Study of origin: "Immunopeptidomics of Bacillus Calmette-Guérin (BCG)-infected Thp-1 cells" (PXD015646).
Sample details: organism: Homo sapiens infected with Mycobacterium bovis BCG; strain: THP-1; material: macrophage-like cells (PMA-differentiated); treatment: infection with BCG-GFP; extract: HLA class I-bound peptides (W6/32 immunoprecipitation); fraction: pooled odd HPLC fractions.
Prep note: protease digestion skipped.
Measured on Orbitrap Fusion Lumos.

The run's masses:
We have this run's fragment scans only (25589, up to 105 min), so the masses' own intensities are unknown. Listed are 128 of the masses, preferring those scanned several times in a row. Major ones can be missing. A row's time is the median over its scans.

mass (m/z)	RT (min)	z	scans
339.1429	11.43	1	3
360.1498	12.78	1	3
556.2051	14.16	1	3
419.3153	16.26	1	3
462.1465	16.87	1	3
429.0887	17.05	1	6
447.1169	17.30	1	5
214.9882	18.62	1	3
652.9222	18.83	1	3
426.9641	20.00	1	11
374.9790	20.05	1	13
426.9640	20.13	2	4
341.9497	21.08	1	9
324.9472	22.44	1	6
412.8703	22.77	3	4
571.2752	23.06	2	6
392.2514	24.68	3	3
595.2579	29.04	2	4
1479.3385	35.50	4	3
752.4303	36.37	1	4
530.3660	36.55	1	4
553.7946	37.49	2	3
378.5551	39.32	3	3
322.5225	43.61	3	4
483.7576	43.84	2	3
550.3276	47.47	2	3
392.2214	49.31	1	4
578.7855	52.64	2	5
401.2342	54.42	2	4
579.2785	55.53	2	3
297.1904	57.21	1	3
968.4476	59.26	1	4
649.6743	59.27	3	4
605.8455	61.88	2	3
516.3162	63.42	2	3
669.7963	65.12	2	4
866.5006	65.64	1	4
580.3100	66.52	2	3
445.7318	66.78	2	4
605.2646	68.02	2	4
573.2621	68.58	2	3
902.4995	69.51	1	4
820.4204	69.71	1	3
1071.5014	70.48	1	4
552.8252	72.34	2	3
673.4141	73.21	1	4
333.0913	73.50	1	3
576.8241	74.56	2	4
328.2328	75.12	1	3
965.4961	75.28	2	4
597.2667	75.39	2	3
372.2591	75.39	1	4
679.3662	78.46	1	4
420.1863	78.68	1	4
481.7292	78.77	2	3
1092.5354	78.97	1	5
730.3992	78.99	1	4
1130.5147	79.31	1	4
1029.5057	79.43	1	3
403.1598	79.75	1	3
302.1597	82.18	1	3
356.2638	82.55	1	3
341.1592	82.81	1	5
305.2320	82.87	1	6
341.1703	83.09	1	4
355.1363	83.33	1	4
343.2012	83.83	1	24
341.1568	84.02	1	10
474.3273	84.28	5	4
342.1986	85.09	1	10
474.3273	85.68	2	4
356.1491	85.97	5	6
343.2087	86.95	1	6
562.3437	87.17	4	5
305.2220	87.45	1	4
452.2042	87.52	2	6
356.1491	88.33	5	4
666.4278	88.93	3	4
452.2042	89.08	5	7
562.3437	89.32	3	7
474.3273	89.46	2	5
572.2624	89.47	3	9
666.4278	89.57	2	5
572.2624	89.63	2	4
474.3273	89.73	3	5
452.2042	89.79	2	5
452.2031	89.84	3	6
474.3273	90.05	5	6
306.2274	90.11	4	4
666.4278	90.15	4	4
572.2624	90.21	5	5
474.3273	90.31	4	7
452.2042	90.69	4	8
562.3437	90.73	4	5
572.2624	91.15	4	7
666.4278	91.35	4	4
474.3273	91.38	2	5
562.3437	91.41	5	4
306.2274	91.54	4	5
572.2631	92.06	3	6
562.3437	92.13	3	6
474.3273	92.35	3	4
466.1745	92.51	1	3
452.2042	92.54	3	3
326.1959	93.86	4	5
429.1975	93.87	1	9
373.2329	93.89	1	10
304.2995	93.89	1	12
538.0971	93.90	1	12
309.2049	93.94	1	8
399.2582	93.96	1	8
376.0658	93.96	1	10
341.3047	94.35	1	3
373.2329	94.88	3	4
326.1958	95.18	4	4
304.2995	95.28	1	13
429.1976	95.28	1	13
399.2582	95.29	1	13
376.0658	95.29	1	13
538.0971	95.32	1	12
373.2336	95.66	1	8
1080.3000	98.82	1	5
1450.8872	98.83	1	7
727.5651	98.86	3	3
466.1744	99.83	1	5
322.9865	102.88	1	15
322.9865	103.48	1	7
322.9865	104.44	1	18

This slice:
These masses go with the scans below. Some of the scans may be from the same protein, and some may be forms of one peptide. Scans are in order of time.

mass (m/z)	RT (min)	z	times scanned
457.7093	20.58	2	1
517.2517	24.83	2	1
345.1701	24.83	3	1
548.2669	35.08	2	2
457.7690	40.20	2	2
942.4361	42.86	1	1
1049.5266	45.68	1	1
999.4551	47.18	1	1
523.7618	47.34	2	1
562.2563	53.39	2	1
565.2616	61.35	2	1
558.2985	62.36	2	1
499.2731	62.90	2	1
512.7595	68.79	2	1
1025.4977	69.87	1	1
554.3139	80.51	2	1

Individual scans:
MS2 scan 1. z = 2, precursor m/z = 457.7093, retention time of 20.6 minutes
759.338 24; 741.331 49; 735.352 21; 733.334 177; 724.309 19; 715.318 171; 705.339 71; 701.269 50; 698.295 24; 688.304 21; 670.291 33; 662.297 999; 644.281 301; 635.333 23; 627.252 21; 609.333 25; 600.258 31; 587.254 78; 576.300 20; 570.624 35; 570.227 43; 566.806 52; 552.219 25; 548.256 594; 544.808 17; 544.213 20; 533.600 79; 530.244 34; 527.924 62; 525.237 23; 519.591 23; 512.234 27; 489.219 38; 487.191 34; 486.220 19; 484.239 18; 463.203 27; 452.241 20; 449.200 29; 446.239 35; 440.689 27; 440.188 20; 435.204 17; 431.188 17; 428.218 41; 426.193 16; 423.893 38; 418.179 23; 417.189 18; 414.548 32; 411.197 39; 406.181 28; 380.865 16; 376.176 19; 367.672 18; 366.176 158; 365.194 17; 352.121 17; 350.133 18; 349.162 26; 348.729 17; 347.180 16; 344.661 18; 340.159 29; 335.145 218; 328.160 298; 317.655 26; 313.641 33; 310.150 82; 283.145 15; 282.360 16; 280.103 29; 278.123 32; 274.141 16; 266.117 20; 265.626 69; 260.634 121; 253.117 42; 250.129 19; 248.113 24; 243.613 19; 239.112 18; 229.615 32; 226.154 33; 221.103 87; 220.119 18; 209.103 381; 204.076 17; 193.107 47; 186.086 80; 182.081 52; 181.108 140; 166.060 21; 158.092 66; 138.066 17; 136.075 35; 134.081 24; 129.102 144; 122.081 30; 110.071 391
Peptide: HATTHNAY
Reliability: 0.99
Alternative assignments: none found
Ion assignments: 110.07 imm. H | 136.08 imm. Y | 158.09 internal-NA-CO | 181.11 a2 | 182.08 y1 | 186.09 internal-NA | 209.10 b2 | 221.10 internal-TH-H2O | 239.11 internal-TH | 253.12 y2 | 265.63 b5-H2O²⁺ | 274.14 internal-ATT | 310.15 b3 | 340.16 internal-TTH | 350.13 y3-NH3 | 411.20 b4 | 487.19 y4-NH3 | 530.24 b5-H2O | 548.26 b5 | 587.25 y5-H2O | 644.28 b6-H2O | 662.30 b6 | 688.30 y6-H2O | 705.34 a7 | 715.32 b7-H2O | 733.33 b7 | 759.34 y7-H2O

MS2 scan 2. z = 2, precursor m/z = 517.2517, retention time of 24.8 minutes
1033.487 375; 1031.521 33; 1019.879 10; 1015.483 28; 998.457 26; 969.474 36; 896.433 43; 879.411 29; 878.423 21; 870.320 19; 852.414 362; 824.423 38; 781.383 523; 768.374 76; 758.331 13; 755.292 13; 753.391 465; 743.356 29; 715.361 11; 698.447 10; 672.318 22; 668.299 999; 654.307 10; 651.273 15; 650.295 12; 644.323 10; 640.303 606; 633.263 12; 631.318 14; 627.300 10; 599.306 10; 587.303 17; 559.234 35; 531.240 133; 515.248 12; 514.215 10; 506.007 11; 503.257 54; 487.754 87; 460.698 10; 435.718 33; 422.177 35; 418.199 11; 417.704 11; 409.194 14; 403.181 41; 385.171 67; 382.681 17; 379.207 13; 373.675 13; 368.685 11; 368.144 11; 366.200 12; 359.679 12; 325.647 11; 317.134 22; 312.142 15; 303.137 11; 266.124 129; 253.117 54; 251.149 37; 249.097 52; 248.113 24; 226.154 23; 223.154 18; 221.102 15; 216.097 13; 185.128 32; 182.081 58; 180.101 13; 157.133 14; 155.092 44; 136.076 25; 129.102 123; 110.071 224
Peptide: HQHQHLAY
Reliability: 0.99
Alternative assignments: none found
Ion assignments: 110.07 imm. H | 136.08 imm. Y | 157.13 internal-LA-CO | 182.08 y1 | 185.13 internal-LA | 223.15 internal-HL-CO | 248.11 b2-H2O | 249.10 b2-NH3 | 251.15 internal-HL | 253.12 y2 | 266.12 b2 | 325.65 b5-H2O²⁺ | 366.20 y3 | 379.21 internal-QHL | 382.68 b6-NH3²⁺ | 385.17 b3-H2O | 403.18 b3 | 417.70 b7-H2O²⁺ | 418.20 b7-NH3²⁺ | 503.26 y4 | 514.22 b4-NH3 | 531.24 b4 | 631.32 y5 | 640.30 a5 | 651.27 b5-NH3 | 668.30 b5 | 753.39 a6 | 768.37 y6 | 781.38 b6 | 824.42 a7 | 852.41 b7 | 879.41 y7-NH3 | 896.43 y7 | 1033.49 precursor

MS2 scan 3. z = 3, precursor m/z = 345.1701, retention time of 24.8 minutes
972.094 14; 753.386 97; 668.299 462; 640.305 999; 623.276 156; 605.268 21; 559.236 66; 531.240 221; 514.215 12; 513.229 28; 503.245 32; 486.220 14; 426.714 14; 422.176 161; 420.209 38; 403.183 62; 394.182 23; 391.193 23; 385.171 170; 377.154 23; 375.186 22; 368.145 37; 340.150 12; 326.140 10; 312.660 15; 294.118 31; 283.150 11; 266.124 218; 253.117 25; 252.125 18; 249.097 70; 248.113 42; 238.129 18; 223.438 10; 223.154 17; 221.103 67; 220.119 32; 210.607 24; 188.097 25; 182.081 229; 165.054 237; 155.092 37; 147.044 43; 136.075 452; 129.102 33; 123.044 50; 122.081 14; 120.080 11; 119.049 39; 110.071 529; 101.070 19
The same neutral mass as scan 2, in a different charge state and at about the same time. Shared peaks include scan 2's b2, b3, b4, b5, y1 and y2.
Peptide: HQHQHLAY
Reliability: 0.99
Alternative assignments: none found
Ion assignments: 101.07 imm. Q | 110.07 imm. H | 136.08 imm. Y | 182.08 y1 | 238.13 a2 | 248.11 b2-H2O | 249.10 b2-NH3 | 253.12 y2 | 266.12 b2 | 326.14 b5-NH3²⁺ | 375.19 a3 | 385.17 b3-H2O | 391.19 b6²⁺ | 394.18 internal-QHQ | 403.18 b3 | 426.71 b7²⁺ | 503.25 a4 | 513.23 b4-H2O | 514.22 b4-NH3 | 531.24 b4 | 640.31 a5 | 668.30 b5

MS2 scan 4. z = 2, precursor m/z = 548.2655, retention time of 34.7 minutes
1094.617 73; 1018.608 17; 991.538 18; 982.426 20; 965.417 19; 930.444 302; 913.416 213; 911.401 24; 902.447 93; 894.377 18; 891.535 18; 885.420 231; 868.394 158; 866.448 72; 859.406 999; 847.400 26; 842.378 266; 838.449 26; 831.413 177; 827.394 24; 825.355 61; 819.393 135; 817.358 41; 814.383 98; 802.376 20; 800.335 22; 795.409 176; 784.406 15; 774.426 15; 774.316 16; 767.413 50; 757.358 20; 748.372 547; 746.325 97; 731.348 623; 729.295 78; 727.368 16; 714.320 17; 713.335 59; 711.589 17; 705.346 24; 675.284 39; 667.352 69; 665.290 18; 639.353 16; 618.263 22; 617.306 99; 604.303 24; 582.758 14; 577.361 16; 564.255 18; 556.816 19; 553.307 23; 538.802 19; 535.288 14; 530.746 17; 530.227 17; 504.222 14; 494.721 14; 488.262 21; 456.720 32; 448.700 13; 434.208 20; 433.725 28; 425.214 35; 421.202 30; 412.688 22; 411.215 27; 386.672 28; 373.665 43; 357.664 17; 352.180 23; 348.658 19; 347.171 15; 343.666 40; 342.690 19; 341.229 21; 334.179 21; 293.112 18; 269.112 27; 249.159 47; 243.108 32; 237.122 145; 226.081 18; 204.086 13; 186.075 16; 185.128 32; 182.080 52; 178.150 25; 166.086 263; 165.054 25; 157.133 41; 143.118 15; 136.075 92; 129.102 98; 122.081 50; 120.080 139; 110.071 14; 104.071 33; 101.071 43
Peptide: LARM[+15.9949]ENQAF
Reliability: 0.99
Alternative assignments: none found
Ion assignments: 101.07 imm. Q | 120.08 imm. F | 157.13 a2 | 166.09 y1 | 185.13 b2 | 237.12 y2 | 243.11 internal-NQ | 341.23 b3 | 347.17 y3-H2O | 357.66 b6-NH3²⁺ | 421.20 b7-H2O²⁺ | 456.72 b8-H2O²⁺ | 488.26 b4 | 504.22 internal-ARM[+15.9949]E | 553.31 b5-CH4SO | 617.31 b5 | 667.35 b6-CH4SO | 713.34 b6-H2O | 714.32 b6-NH3 | 731.35 b6 | 795.41 b7-CH4SO | 831.41 a7 | 842.38 b7-NH3 | 847.40 y7-CH4SO | 859.41 b7 | 866.45 b8-CH4SO | 894.38 y7-NH3 | 902.45 a8 | 911.40 y7 | 913.42 b8-NH3 | 930.44 b8 | 965.42 y8-NH3

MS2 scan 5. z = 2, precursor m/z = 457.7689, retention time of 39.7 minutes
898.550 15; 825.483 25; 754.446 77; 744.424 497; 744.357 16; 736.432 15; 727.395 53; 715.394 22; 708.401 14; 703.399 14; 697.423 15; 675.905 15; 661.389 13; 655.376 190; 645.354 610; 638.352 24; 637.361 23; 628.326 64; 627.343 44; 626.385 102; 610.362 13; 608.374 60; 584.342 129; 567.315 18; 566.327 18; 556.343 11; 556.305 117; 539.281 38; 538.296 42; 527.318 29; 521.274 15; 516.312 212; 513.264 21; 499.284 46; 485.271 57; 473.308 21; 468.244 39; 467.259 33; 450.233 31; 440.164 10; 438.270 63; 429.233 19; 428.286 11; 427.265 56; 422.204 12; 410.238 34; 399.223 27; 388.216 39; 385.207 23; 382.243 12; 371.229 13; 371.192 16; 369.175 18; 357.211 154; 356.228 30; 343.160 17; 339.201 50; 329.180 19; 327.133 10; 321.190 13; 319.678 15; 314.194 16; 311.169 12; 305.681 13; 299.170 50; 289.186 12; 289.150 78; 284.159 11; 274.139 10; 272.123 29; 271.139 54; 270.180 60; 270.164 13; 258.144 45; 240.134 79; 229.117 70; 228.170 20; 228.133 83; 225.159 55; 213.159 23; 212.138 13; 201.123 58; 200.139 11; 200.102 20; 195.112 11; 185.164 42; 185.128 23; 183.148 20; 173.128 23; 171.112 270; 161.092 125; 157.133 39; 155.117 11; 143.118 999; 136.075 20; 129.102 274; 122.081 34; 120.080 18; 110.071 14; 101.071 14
Peptide: GLVEKVQAA
Reliability: 0.99
Alternative assignments: none found
Ion assignments: 101.07 imm. Q | 143.12 a2 | 161.09 y2 | 171.11 b2 | 185.16 internal-LV-CO | 200.10 internal-QA | 200.14 internal-VQ-CO | 201.12 internal-VE-CO | 213.16 internal-LV | 228.13 internal-VQ | 228.17 internal-KV | 229.12 internal-VE | 240.13 internal-EK-H2O | 258.14 internal-EK | 270.18 b3 | 271.14 y3-H2O | 272.12 y3-NH3 | 289.15 y3 | 299.17 internal-VQA | 339.20 internal-VEK-H2O | 356.23 internal-KVQ | 357.21 internal-VEK | 371.19 y4-NH3 | 371.23 a4 | 388.22 y4 | 399.22 b4 | 427.27 internal-KVQA | 485.27 internal-EKVQ | 499.28 y5-NH3 | 516.31 y5 | 527.32 b5 | 608.37 b6-H2O | 626.39 b6 | 627.34 y6-H2O | 628.33 y6-NH3 | 645.35 y6 | 727.40 y7-NH3 | 736.43 b7-H2O | 744.42 y7 | 754.45 b7 | 825.48 b8

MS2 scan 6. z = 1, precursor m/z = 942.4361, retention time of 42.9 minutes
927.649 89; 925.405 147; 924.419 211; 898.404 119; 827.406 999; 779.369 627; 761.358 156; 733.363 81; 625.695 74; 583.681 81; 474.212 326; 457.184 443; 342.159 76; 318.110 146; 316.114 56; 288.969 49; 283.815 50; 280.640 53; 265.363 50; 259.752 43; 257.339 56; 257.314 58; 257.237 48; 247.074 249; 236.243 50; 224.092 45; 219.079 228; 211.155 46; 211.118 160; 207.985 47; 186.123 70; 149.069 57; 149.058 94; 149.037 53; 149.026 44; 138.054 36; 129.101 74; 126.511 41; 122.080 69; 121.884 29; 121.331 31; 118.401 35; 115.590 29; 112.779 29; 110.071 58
Peptide: DMARVSTY
Reliability: 0.98
Alternative assignments: none found
Ion assignments: 219.08 a2 | 247.07 b2 | 318.11 b3 | 457.18 b4-NH3 | 474.21 b4 | 733.36 a7 | 761.36 b7 | 827.41 y7 | 924.42 precursor-H2O | 925.41 precursor-NH3

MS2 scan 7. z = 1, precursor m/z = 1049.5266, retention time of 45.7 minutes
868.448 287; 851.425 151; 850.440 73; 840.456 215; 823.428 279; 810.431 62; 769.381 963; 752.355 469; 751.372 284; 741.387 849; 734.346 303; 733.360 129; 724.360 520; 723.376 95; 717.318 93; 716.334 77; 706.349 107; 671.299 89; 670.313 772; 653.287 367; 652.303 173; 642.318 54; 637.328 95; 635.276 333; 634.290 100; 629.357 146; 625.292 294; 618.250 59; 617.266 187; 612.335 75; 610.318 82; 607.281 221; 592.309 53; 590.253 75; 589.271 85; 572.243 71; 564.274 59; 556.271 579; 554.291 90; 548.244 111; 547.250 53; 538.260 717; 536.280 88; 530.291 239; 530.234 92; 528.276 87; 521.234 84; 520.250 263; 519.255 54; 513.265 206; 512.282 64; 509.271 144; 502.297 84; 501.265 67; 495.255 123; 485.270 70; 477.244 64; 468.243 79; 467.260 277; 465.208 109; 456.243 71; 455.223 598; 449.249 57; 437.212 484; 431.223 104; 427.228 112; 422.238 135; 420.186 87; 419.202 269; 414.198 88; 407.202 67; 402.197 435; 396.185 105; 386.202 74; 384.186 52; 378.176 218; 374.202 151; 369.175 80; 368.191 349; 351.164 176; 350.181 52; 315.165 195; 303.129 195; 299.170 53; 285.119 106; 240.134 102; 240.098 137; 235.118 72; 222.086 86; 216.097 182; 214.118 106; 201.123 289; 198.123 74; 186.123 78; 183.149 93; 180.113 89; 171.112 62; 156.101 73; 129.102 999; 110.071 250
Peptide: [-17.0265]-QQKSTNVVY
Reliability: 0.99
Alternative assignments: none found
Ion assignments: 240.10 b2 | 285.12 internal-STN-H2O | 303.13 internal-STN | 315.17 internal-TNV | 368.19 b3 | 402.20 internal-STNV | 427.23 a4 | 431.22 internal-KSTN | 437.21 b4-H2O | 455.22 b4 | 528.28 a5 | 538.26 b5-H2O | 556.27 b5 | 642.32 a6 | 652.30 b6-H2O | 653.29 b6-NH3 | 670.31 b6 | 741.39 a7 | 751.37 b7-H2O | 752.36 b7-NH3 | 769.38 b7 | 810.43 y7 | 840.46 a8 | 850.44 b8-H2O | 851.43 b8-NH3 | 868.45 b8

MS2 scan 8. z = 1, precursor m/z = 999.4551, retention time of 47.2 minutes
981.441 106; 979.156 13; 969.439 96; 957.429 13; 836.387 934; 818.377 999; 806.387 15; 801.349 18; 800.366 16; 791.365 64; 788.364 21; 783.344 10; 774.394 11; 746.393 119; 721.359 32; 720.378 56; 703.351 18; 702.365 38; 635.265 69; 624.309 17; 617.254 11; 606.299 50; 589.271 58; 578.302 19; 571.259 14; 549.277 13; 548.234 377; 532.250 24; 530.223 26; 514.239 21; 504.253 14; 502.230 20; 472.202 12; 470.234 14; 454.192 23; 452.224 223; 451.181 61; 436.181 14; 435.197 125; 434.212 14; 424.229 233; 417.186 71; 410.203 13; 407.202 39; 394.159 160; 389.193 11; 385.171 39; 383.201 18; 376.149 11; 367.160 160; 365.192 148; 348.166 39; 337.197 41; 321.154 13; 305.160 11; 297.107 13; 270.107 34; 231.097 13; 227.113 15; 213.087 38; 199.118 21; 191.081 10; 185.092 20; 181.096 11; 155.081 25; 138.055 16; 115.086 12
Peptide: [-17.0265]-QPRSPGPDY
Reliability: 0.99
Alternative assignments: none found
Ion assignments: 155.08 internal-PG | 181.10 a2 | 185.09 internal-SP | 213.09 internal-PD | 270.11 internal-GPD | 297.11 y2 | 337.20 a3 | 365.19 b3 | 367.16 internal-PGPD | 376.15 y3-H2O | 394.16 y3 | 424.23 a4 | 434.21 b4-H2O | 435.20 b4-NH3 | 451.18 y4 | 452.22 b4 | 530.22 y5-H2O | 532.25 b5-NH3 | 548.23 y5 | 549.28 b5 | 578.30 a6 | 589.27 b6-NH3 | 606.30 b6 | 617.25 y6-H2O | 635.27 y6 | 703.35 b7 | 791.37 y7 | 800.37 b8-H2O | 801.35 b8-NH3 | 818.38 b8 | 981.44 precursor-H2O

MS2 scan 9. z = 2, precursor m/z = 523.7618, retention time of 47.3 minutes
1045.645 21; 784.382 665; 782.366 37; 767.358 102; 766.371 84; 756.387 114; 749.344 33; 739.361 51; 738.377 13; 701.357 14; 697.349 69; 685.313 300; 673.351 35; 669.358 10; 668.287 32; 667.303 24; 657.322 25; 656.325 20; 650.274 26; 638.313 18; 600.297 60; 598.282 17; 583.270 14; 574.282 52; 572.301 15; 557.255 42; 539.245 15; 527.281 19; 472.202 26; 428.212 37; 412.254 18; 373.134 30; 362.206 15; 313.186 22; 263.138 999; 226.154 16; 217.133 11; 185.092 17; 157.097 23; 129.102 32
Peptide: SPKDEQVPF
Reliability: 0.99
Alternative assignments: none found
Ion assignments: 157.10 a2 | 185.09 b2 | 226.15 internal-PK | 263.14 y2 | 313.19 b3 | 362.21 y3 | 373.13 internal-DEQ | 428.21 b4 | 472.20 internal-DEQV | 539.25 b5-H2O | 557.26 b5 | 598.28 internal-PKDEQ | 657.32 a6 | 667.30 b6-H2O | 668.29 b6-NH3 | 685.31 b6 | 697.35 internal-PKDEQV | 756.39 a7 | 766.37 b7-H2O | 767.36 b7-NH3 | 784.38 b7

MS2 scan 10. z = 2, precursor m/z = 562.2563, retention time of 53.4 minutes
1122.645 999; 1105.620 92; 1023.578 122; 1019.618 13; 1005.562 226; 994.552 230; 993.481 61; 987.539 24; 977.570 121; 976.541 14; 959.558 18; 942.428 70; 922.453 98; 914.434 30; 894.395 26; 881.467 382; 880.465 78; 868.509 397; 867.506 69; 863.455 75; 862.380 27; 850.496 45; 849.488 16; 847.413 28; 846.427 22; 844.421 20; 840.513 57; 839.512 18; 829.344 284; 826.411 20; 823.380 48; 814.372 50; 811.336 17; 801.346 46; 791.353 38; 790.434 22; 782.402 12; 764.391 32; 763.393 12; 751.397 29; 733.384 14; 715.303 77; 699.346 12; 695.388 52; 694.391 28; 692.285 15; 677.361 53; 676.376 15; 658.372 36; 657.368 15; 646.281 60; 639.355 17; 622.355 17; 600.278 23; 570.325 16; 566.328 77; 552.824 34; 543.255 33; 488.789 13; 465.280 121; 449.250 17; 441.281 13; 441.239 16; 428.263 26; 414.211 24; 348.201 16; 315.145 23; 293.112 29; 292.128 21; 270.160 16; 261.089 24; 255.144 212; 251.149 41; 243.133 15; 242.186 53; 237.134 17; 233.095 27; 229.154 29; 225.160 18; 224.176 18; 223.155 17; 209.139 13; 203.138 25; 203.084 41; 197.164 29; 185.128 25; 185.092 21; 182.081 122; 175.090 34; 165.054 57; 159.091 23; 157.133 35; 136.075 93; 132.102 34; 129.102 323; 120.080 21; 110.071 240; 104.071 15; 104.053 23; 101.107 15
Peptide: HLYEGDNLY
Reliability: 0.99
Alternative assignments: none found
Ion assignments: 110.07 imm. H | 136.08 imm. Y | 182.08 y1 | 223.16 a2 | 251.15 b2 | 414.21 b3 | 543.26 b4 | 600.28 b5 | 692.29 y6-H2O | 715.30 b6 | 801.35 a7 | 811.34 b7-H2O | 829.34 b7 | 914.43 a8 | 942.43 b8
Looks chimeric with: KLWQTPLHV (2+, m/z 561.33): 242.19 b2 | 255.14 y2 | 428.26 b3 | 465.28 y4 | 566.33 y5 | 657.37 b5 | 867.51 b7 | 880.47 y7

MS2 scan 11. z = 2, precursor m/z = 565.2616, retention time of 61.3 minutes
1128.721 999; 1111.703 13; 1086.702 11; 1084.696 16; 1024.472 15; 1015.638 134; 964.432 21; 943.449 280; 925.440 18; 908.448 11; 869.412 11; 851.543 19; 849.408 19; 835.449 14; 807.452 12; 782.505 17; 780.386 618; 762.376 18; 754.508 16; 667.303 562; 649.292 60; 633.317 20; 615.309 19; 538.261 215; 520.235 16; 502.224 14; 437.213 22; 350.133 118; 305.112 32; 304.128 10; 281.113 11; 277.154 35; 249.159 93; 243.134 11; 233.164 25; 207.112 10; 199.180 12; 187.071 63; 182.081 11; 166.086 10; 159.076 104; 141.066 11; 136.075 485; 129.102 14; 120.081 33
Peptide: DAYLETRDF
Reliability: 0.99
Alternative assignments: none found
Ion assignments: 120.08 imm. F | 136.08 imm. Y | 159.08 a2 | 166.09 y1 | 187.07 b2 | 243.13 internal-LE | 249.16 internal-YL-CO | 277.15 internal-YL | 281.11 y2 | 350.13 b3 | 437.21 y3 | 502.22 internal-ETRD | 538.26 y4 | 649.29 y5-H2O | 667.30 y5 | 762.38 y6-H2O | 780.39 y6 | 849.41 b7 | 925.44 y7-H2O | 943.45 y7 | 964.43 b8

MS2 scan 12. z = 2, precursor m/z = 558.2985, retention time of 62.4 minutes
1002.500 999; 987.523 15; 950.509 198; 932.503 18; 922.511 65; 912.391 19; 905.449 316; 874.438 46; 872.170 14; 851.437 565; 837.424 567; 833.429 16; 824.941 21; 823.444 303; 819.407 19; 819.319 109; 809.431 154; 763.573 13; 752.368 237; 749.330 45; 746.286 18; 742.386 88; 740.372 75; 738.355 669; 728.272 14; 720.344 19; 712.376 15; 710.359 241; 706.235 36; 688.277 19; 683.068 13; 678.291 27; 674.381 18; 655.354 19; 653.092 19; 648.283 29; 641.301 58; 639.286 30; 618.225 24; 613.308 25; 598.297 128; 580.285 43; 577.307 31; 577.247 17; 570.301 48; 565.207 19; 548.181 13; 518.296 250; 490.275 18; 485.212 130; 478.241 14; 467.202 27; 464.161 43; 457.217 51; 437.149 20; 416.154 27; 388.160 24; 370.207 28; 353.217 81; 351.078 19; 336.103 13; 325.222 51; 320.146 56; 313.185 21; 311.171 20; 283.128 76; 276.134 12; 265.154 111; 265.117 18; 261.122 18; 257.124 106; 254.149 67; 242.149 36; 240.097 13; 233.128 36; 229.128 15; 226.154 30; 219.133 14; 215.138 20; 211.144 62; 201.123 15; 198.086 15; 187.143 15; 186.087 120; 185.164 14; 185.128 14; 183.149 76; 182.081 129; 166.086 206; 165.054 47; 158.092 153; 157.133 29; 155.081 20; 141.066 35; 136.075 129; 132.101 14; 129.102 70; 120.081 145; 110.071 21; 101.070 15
Peptide: LPYSHPGVVF
Reliability: 0.99
Alternative assignments: none found
Ion assignments: 110.07 imm. H | 120.08 imm. F | 136.08 imm. Y | 155.08 internal-PG | 166.09 y1 | 183.15 a2 | 211.14 b2 | 233.13 internal-PY-CO | 254.15 internal-PGV | 261.12 internal-PY | 265.15 y2 | 353.22 internal-PGVV | 388.16 internal-YSH | 485.21 internal-PYSH | 518.30 y5 | 570.30 a5 | 580.29 b5-H2O | 598.30 b5 | 639.29 internal-PYSHPG | 655.35 y6 | 742.39 y7 | 752.37 b7 | 823.44 a8 | 833.43 b8-H2O | 851.44 b8 | 905.45 y8 | 922.51 a9 | 932.50 b9-H2O | 950.51 b9 | 1002.50 y9

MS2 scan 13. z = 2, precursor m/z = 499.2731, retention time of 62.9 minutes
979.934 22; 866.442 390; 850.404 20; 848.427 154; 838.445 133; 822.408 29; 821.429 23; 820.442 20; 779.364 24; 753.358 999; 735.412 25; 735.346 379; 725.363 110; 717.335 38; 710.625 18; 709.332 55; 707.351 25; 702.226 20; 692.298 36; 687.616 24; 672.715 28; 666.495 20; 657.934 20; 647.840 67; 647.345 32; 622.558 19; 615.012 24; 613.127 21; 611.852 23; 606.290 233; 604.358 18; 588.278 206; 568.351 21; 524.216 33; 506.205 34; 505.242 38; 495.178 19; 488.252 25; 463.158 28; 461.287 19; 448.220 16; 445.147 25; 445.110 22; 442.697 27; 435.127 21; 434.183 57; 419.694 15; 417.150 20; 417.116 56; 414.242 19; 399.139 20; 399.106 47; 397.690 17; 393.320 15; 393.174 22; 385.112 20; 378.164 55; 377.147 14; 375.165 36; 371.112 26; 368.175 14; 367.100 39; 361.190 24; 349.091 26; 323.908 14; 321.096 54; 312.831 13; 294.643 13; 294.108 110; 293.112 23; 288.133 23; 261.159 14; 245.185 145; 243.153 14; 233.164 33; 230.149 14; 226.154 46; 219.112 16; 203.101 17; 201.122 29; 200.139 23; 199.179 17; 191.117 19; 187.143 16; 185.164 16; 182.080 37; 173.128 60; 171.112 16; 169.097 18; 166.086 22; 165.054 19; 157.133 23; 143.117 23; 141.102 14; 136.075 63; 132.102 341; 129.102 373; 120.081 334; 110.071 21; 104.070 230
Peptide: KTMSGTFLL
Reliability: 0.99
Alternative assignments: none found
Ion assignments: 120.08 imm. F | 132.10 y1 | 230.15 b2 | 233.16 internal-FL-CO | 245.19 y2 | 261.16 internal-FL | 294.64 b6-H2O²⁺ | 361.19 b3 | 368.18 b7-H2O²⁺ | 377.15 internal-TMSG | 393.17 internal-SGTF | 448.22 b4 | 505.24 b5 | 588.28 b6-H2O | 606.29 b6 | 725.36 a7 | 735.35 b7-H2O | 753.36 b7 | 838.45 a8 | 848.43 b8-H2O | 866.44 b8

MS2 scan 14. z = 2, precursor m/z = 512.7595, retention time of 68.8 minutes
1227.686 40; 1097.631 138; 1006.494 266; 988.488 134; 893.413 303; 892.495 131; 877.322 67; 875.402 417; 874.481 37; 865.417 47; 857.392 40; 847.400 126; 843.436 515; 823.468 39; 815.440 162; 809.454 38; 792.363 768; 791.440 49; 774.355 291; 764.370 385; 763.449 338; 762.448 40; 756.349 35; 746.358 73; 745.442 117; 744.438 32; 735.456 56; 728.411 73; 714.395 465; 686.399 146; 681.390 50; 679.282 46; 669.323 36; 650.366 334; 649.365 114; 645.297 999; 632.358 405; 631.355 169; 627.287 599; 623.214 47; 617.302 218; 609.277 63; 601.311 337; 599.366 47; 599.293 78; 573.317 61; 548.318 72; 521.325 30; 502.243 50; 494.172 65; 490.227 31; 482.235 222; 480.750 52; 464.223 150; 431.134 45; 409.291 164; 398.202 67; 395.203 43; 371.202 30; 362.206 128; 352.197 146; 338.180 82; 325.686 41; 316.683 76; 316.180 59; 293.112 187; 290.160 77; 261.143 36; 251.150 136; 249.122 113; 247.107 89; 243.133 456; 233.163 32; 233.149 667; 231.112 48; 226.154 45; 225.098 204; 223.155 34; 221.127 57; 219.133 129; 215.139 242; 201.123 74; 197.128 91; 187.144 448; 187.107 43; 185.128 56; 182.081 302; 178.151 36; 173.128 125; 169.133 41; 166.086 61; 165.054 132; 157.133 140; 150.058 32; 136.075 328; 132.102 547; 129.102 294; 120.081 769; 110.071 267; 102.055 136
Peptide: HSIGSYFTL
Reliability: 0.99
Alternative assignments: none found
Ion assignments: 110.07 imm. H | 120.08 imm. F | 132.10 y1 | 136.08 imm. Y | 173.13 internal-SI-CO | 201.12 internal-SI | 215.14 y2-H2O | 221.13 internal-FT-CO | 225.10 b2 | 231.11 internal-FT-H2O | 233.15 y2 | 249.12 internal-FT | 338.18 b3 | 362.21 y3-H2O | 395.20 b4 | 464.22 b5-H2O | 482.24 b5 | 617.30 a6 | 627.29 b6-H2O | 645.30 b6 | 669.32 y6-H2O | 764.37 a7 | 774.36 b7-H2O | 792.36 b7 | 865.42 a8 | 875.40 b8-H2O | 893.41 b8

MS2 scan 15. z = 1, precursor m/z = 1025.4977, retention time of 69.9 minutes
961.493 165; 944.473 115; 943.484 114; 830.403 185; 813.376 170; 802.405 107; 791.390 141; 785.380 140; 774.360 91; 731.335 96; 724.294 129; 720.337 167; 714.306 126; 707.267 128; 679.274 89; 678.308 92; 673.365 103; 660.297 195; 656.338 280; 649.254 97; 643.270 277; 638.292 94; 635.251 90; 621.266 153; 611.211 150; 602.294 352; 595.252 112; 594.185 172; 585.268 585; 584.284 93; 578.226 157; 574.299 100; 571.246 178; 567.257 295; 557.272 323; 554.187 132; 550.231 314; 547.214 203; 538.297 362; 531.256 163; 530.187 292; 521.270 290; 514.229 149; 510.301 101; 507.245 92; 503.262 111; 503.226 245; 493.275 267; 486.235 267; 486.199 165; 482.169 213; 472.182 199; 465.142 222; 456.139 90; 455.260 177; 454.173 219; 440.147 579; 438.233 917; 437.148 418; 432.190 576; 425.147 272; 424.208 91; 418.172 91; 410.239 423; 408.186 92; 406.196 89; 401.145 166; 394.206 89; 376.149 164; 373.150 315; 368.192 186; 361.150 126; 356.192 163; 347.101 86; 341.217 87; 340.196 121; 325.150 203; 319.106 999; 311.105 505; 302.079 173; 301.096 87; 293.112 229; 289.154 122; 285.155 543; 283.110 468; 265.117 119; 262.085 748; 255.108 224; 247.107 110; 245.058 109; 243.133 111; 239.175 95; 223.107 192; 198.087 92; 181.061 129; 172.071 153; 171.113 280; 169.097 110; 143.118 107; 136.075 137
Peptide: VALGNM[+15.9949]YEL
Reliability: 0.90
Alternative assignments: none found
Ion assignments: 136.08 imm. Y | 143.12 a2 | 171.11 b2 | 243.13 y2-H2O | 341.22 b4 | 406.20 y3-H2O | 424.21 y3 | 438.23 b5-NH3 | 455.26 b5 | 507.25 y4-CH4SO | 538.30 b6-CH4SO | 571.25 y4 | 574.30 a6 | 584.28 b6-H2O | 585.27 b6-NH3 | 602.29 b6 | 678.31 y6-CH4SO | 724.29 y6-H2O | 791.39 y7-CH4SO | 830.40 b8-CH4SO | 961.49 precursor-CH4SO

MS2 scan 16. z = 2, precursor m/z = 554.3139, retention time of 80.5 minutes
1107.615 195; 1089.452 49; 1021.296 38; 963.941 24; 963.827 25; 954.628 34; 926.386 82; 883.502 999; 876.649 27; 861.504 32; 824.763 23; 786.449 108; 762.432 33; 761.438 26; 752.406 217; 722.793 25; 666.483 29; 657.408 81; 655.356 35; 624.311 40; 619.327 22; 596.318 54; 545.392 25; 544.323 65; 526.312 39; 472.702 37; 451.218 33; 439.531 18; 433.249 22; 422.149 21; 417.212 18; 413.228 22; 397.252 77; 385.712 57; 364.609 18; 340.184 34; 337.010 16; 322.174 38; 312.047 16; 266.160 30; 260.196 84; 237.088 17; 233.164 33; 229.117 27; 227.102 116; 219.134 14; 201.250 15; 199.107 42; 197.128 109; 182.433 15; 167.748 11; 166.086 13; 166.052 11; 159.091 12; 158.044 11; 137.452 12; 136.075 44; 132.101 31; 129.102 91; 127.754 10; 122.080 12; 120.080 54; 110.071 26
Peptide: [-17.0265]-QLPELFHKI
Reliability: 0.99
Alternative assignments: none found
Ion assignments: 110.07 imm. H | 120.08 imm. F | 132.10 y1 | 197.13 a2 | 199.11 internal-PE-CO | 227.10 internal-PE | 260.20 y2 | 266.16 internal-HK | 322.17 b3 | 340.18 internal-LPE | 397.25 y3 | 413.23 internal-FHK | 433.25 y7-H2O²⁺ | 451.22 b4 | 526.31 y4-H2O | 544.32 y4 | 624.31 internal-PELFH | 657.41 y5 | 752.41 internal-PELFHK | 786.45 y6 | 883.50 y7 | 1107.62 precursor

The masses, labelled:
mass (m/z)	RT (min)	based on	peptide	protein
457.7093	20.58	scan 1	HATTHNAY	PARP1
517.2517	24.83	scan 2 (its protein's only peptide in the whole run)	HQHQHLAY	IER5L (rests on one peptide)
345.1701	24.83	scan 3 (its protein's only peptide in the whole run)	HQHQHLAY	IER5L (rests on one peptide)
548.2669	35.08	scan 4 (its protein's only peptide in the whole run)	LARM[+15.9949]ENQAF	TRAM2 (rests on one peptide)
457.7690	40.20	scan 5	GLVEKVQAA	APOE
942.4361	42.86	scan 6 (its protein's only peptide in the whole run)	DMARVSTY	SLC43A3 (rests on one peptide)
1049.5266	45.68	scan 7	[-17.0265]-QQKSTNVVY	PAPSS2
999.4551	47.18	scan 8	[-17.0265]-QPRSPGPDY	GFI1
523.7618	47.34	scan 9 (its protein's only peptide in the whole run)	SPKDEQVPF	TNFRSF1B (rests on one peptide)
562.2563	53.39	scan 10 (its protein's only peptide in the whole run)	HLYEGDNLY	TTC7A (rests on one peptide)
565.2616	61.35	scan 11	DAYLETRDF	SMPD2
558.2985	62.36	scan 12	LPYSHPGVVF	ABCA7
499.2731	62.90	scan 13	KTMSGTFLL	STAT2
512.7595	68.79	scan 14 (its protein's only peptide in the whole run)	HSIGSYFTL	LDAH (rests on one peptide)
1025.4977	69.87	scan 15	VALGNM[+15.9949]YEL	PARP1
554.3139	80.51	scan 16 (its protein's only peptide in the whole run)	[-17.0265]-QLPELFHKI	KCNAB2 (rests on one peptide)

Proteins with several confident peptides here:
- Scans 1 and 15: 2 peptides of Poly [ADP-ribose] polymerase 1 (PARP1, P09874, Homo sapiens). These scans cover residues 822-829 and 924-932 of its 1014 residues.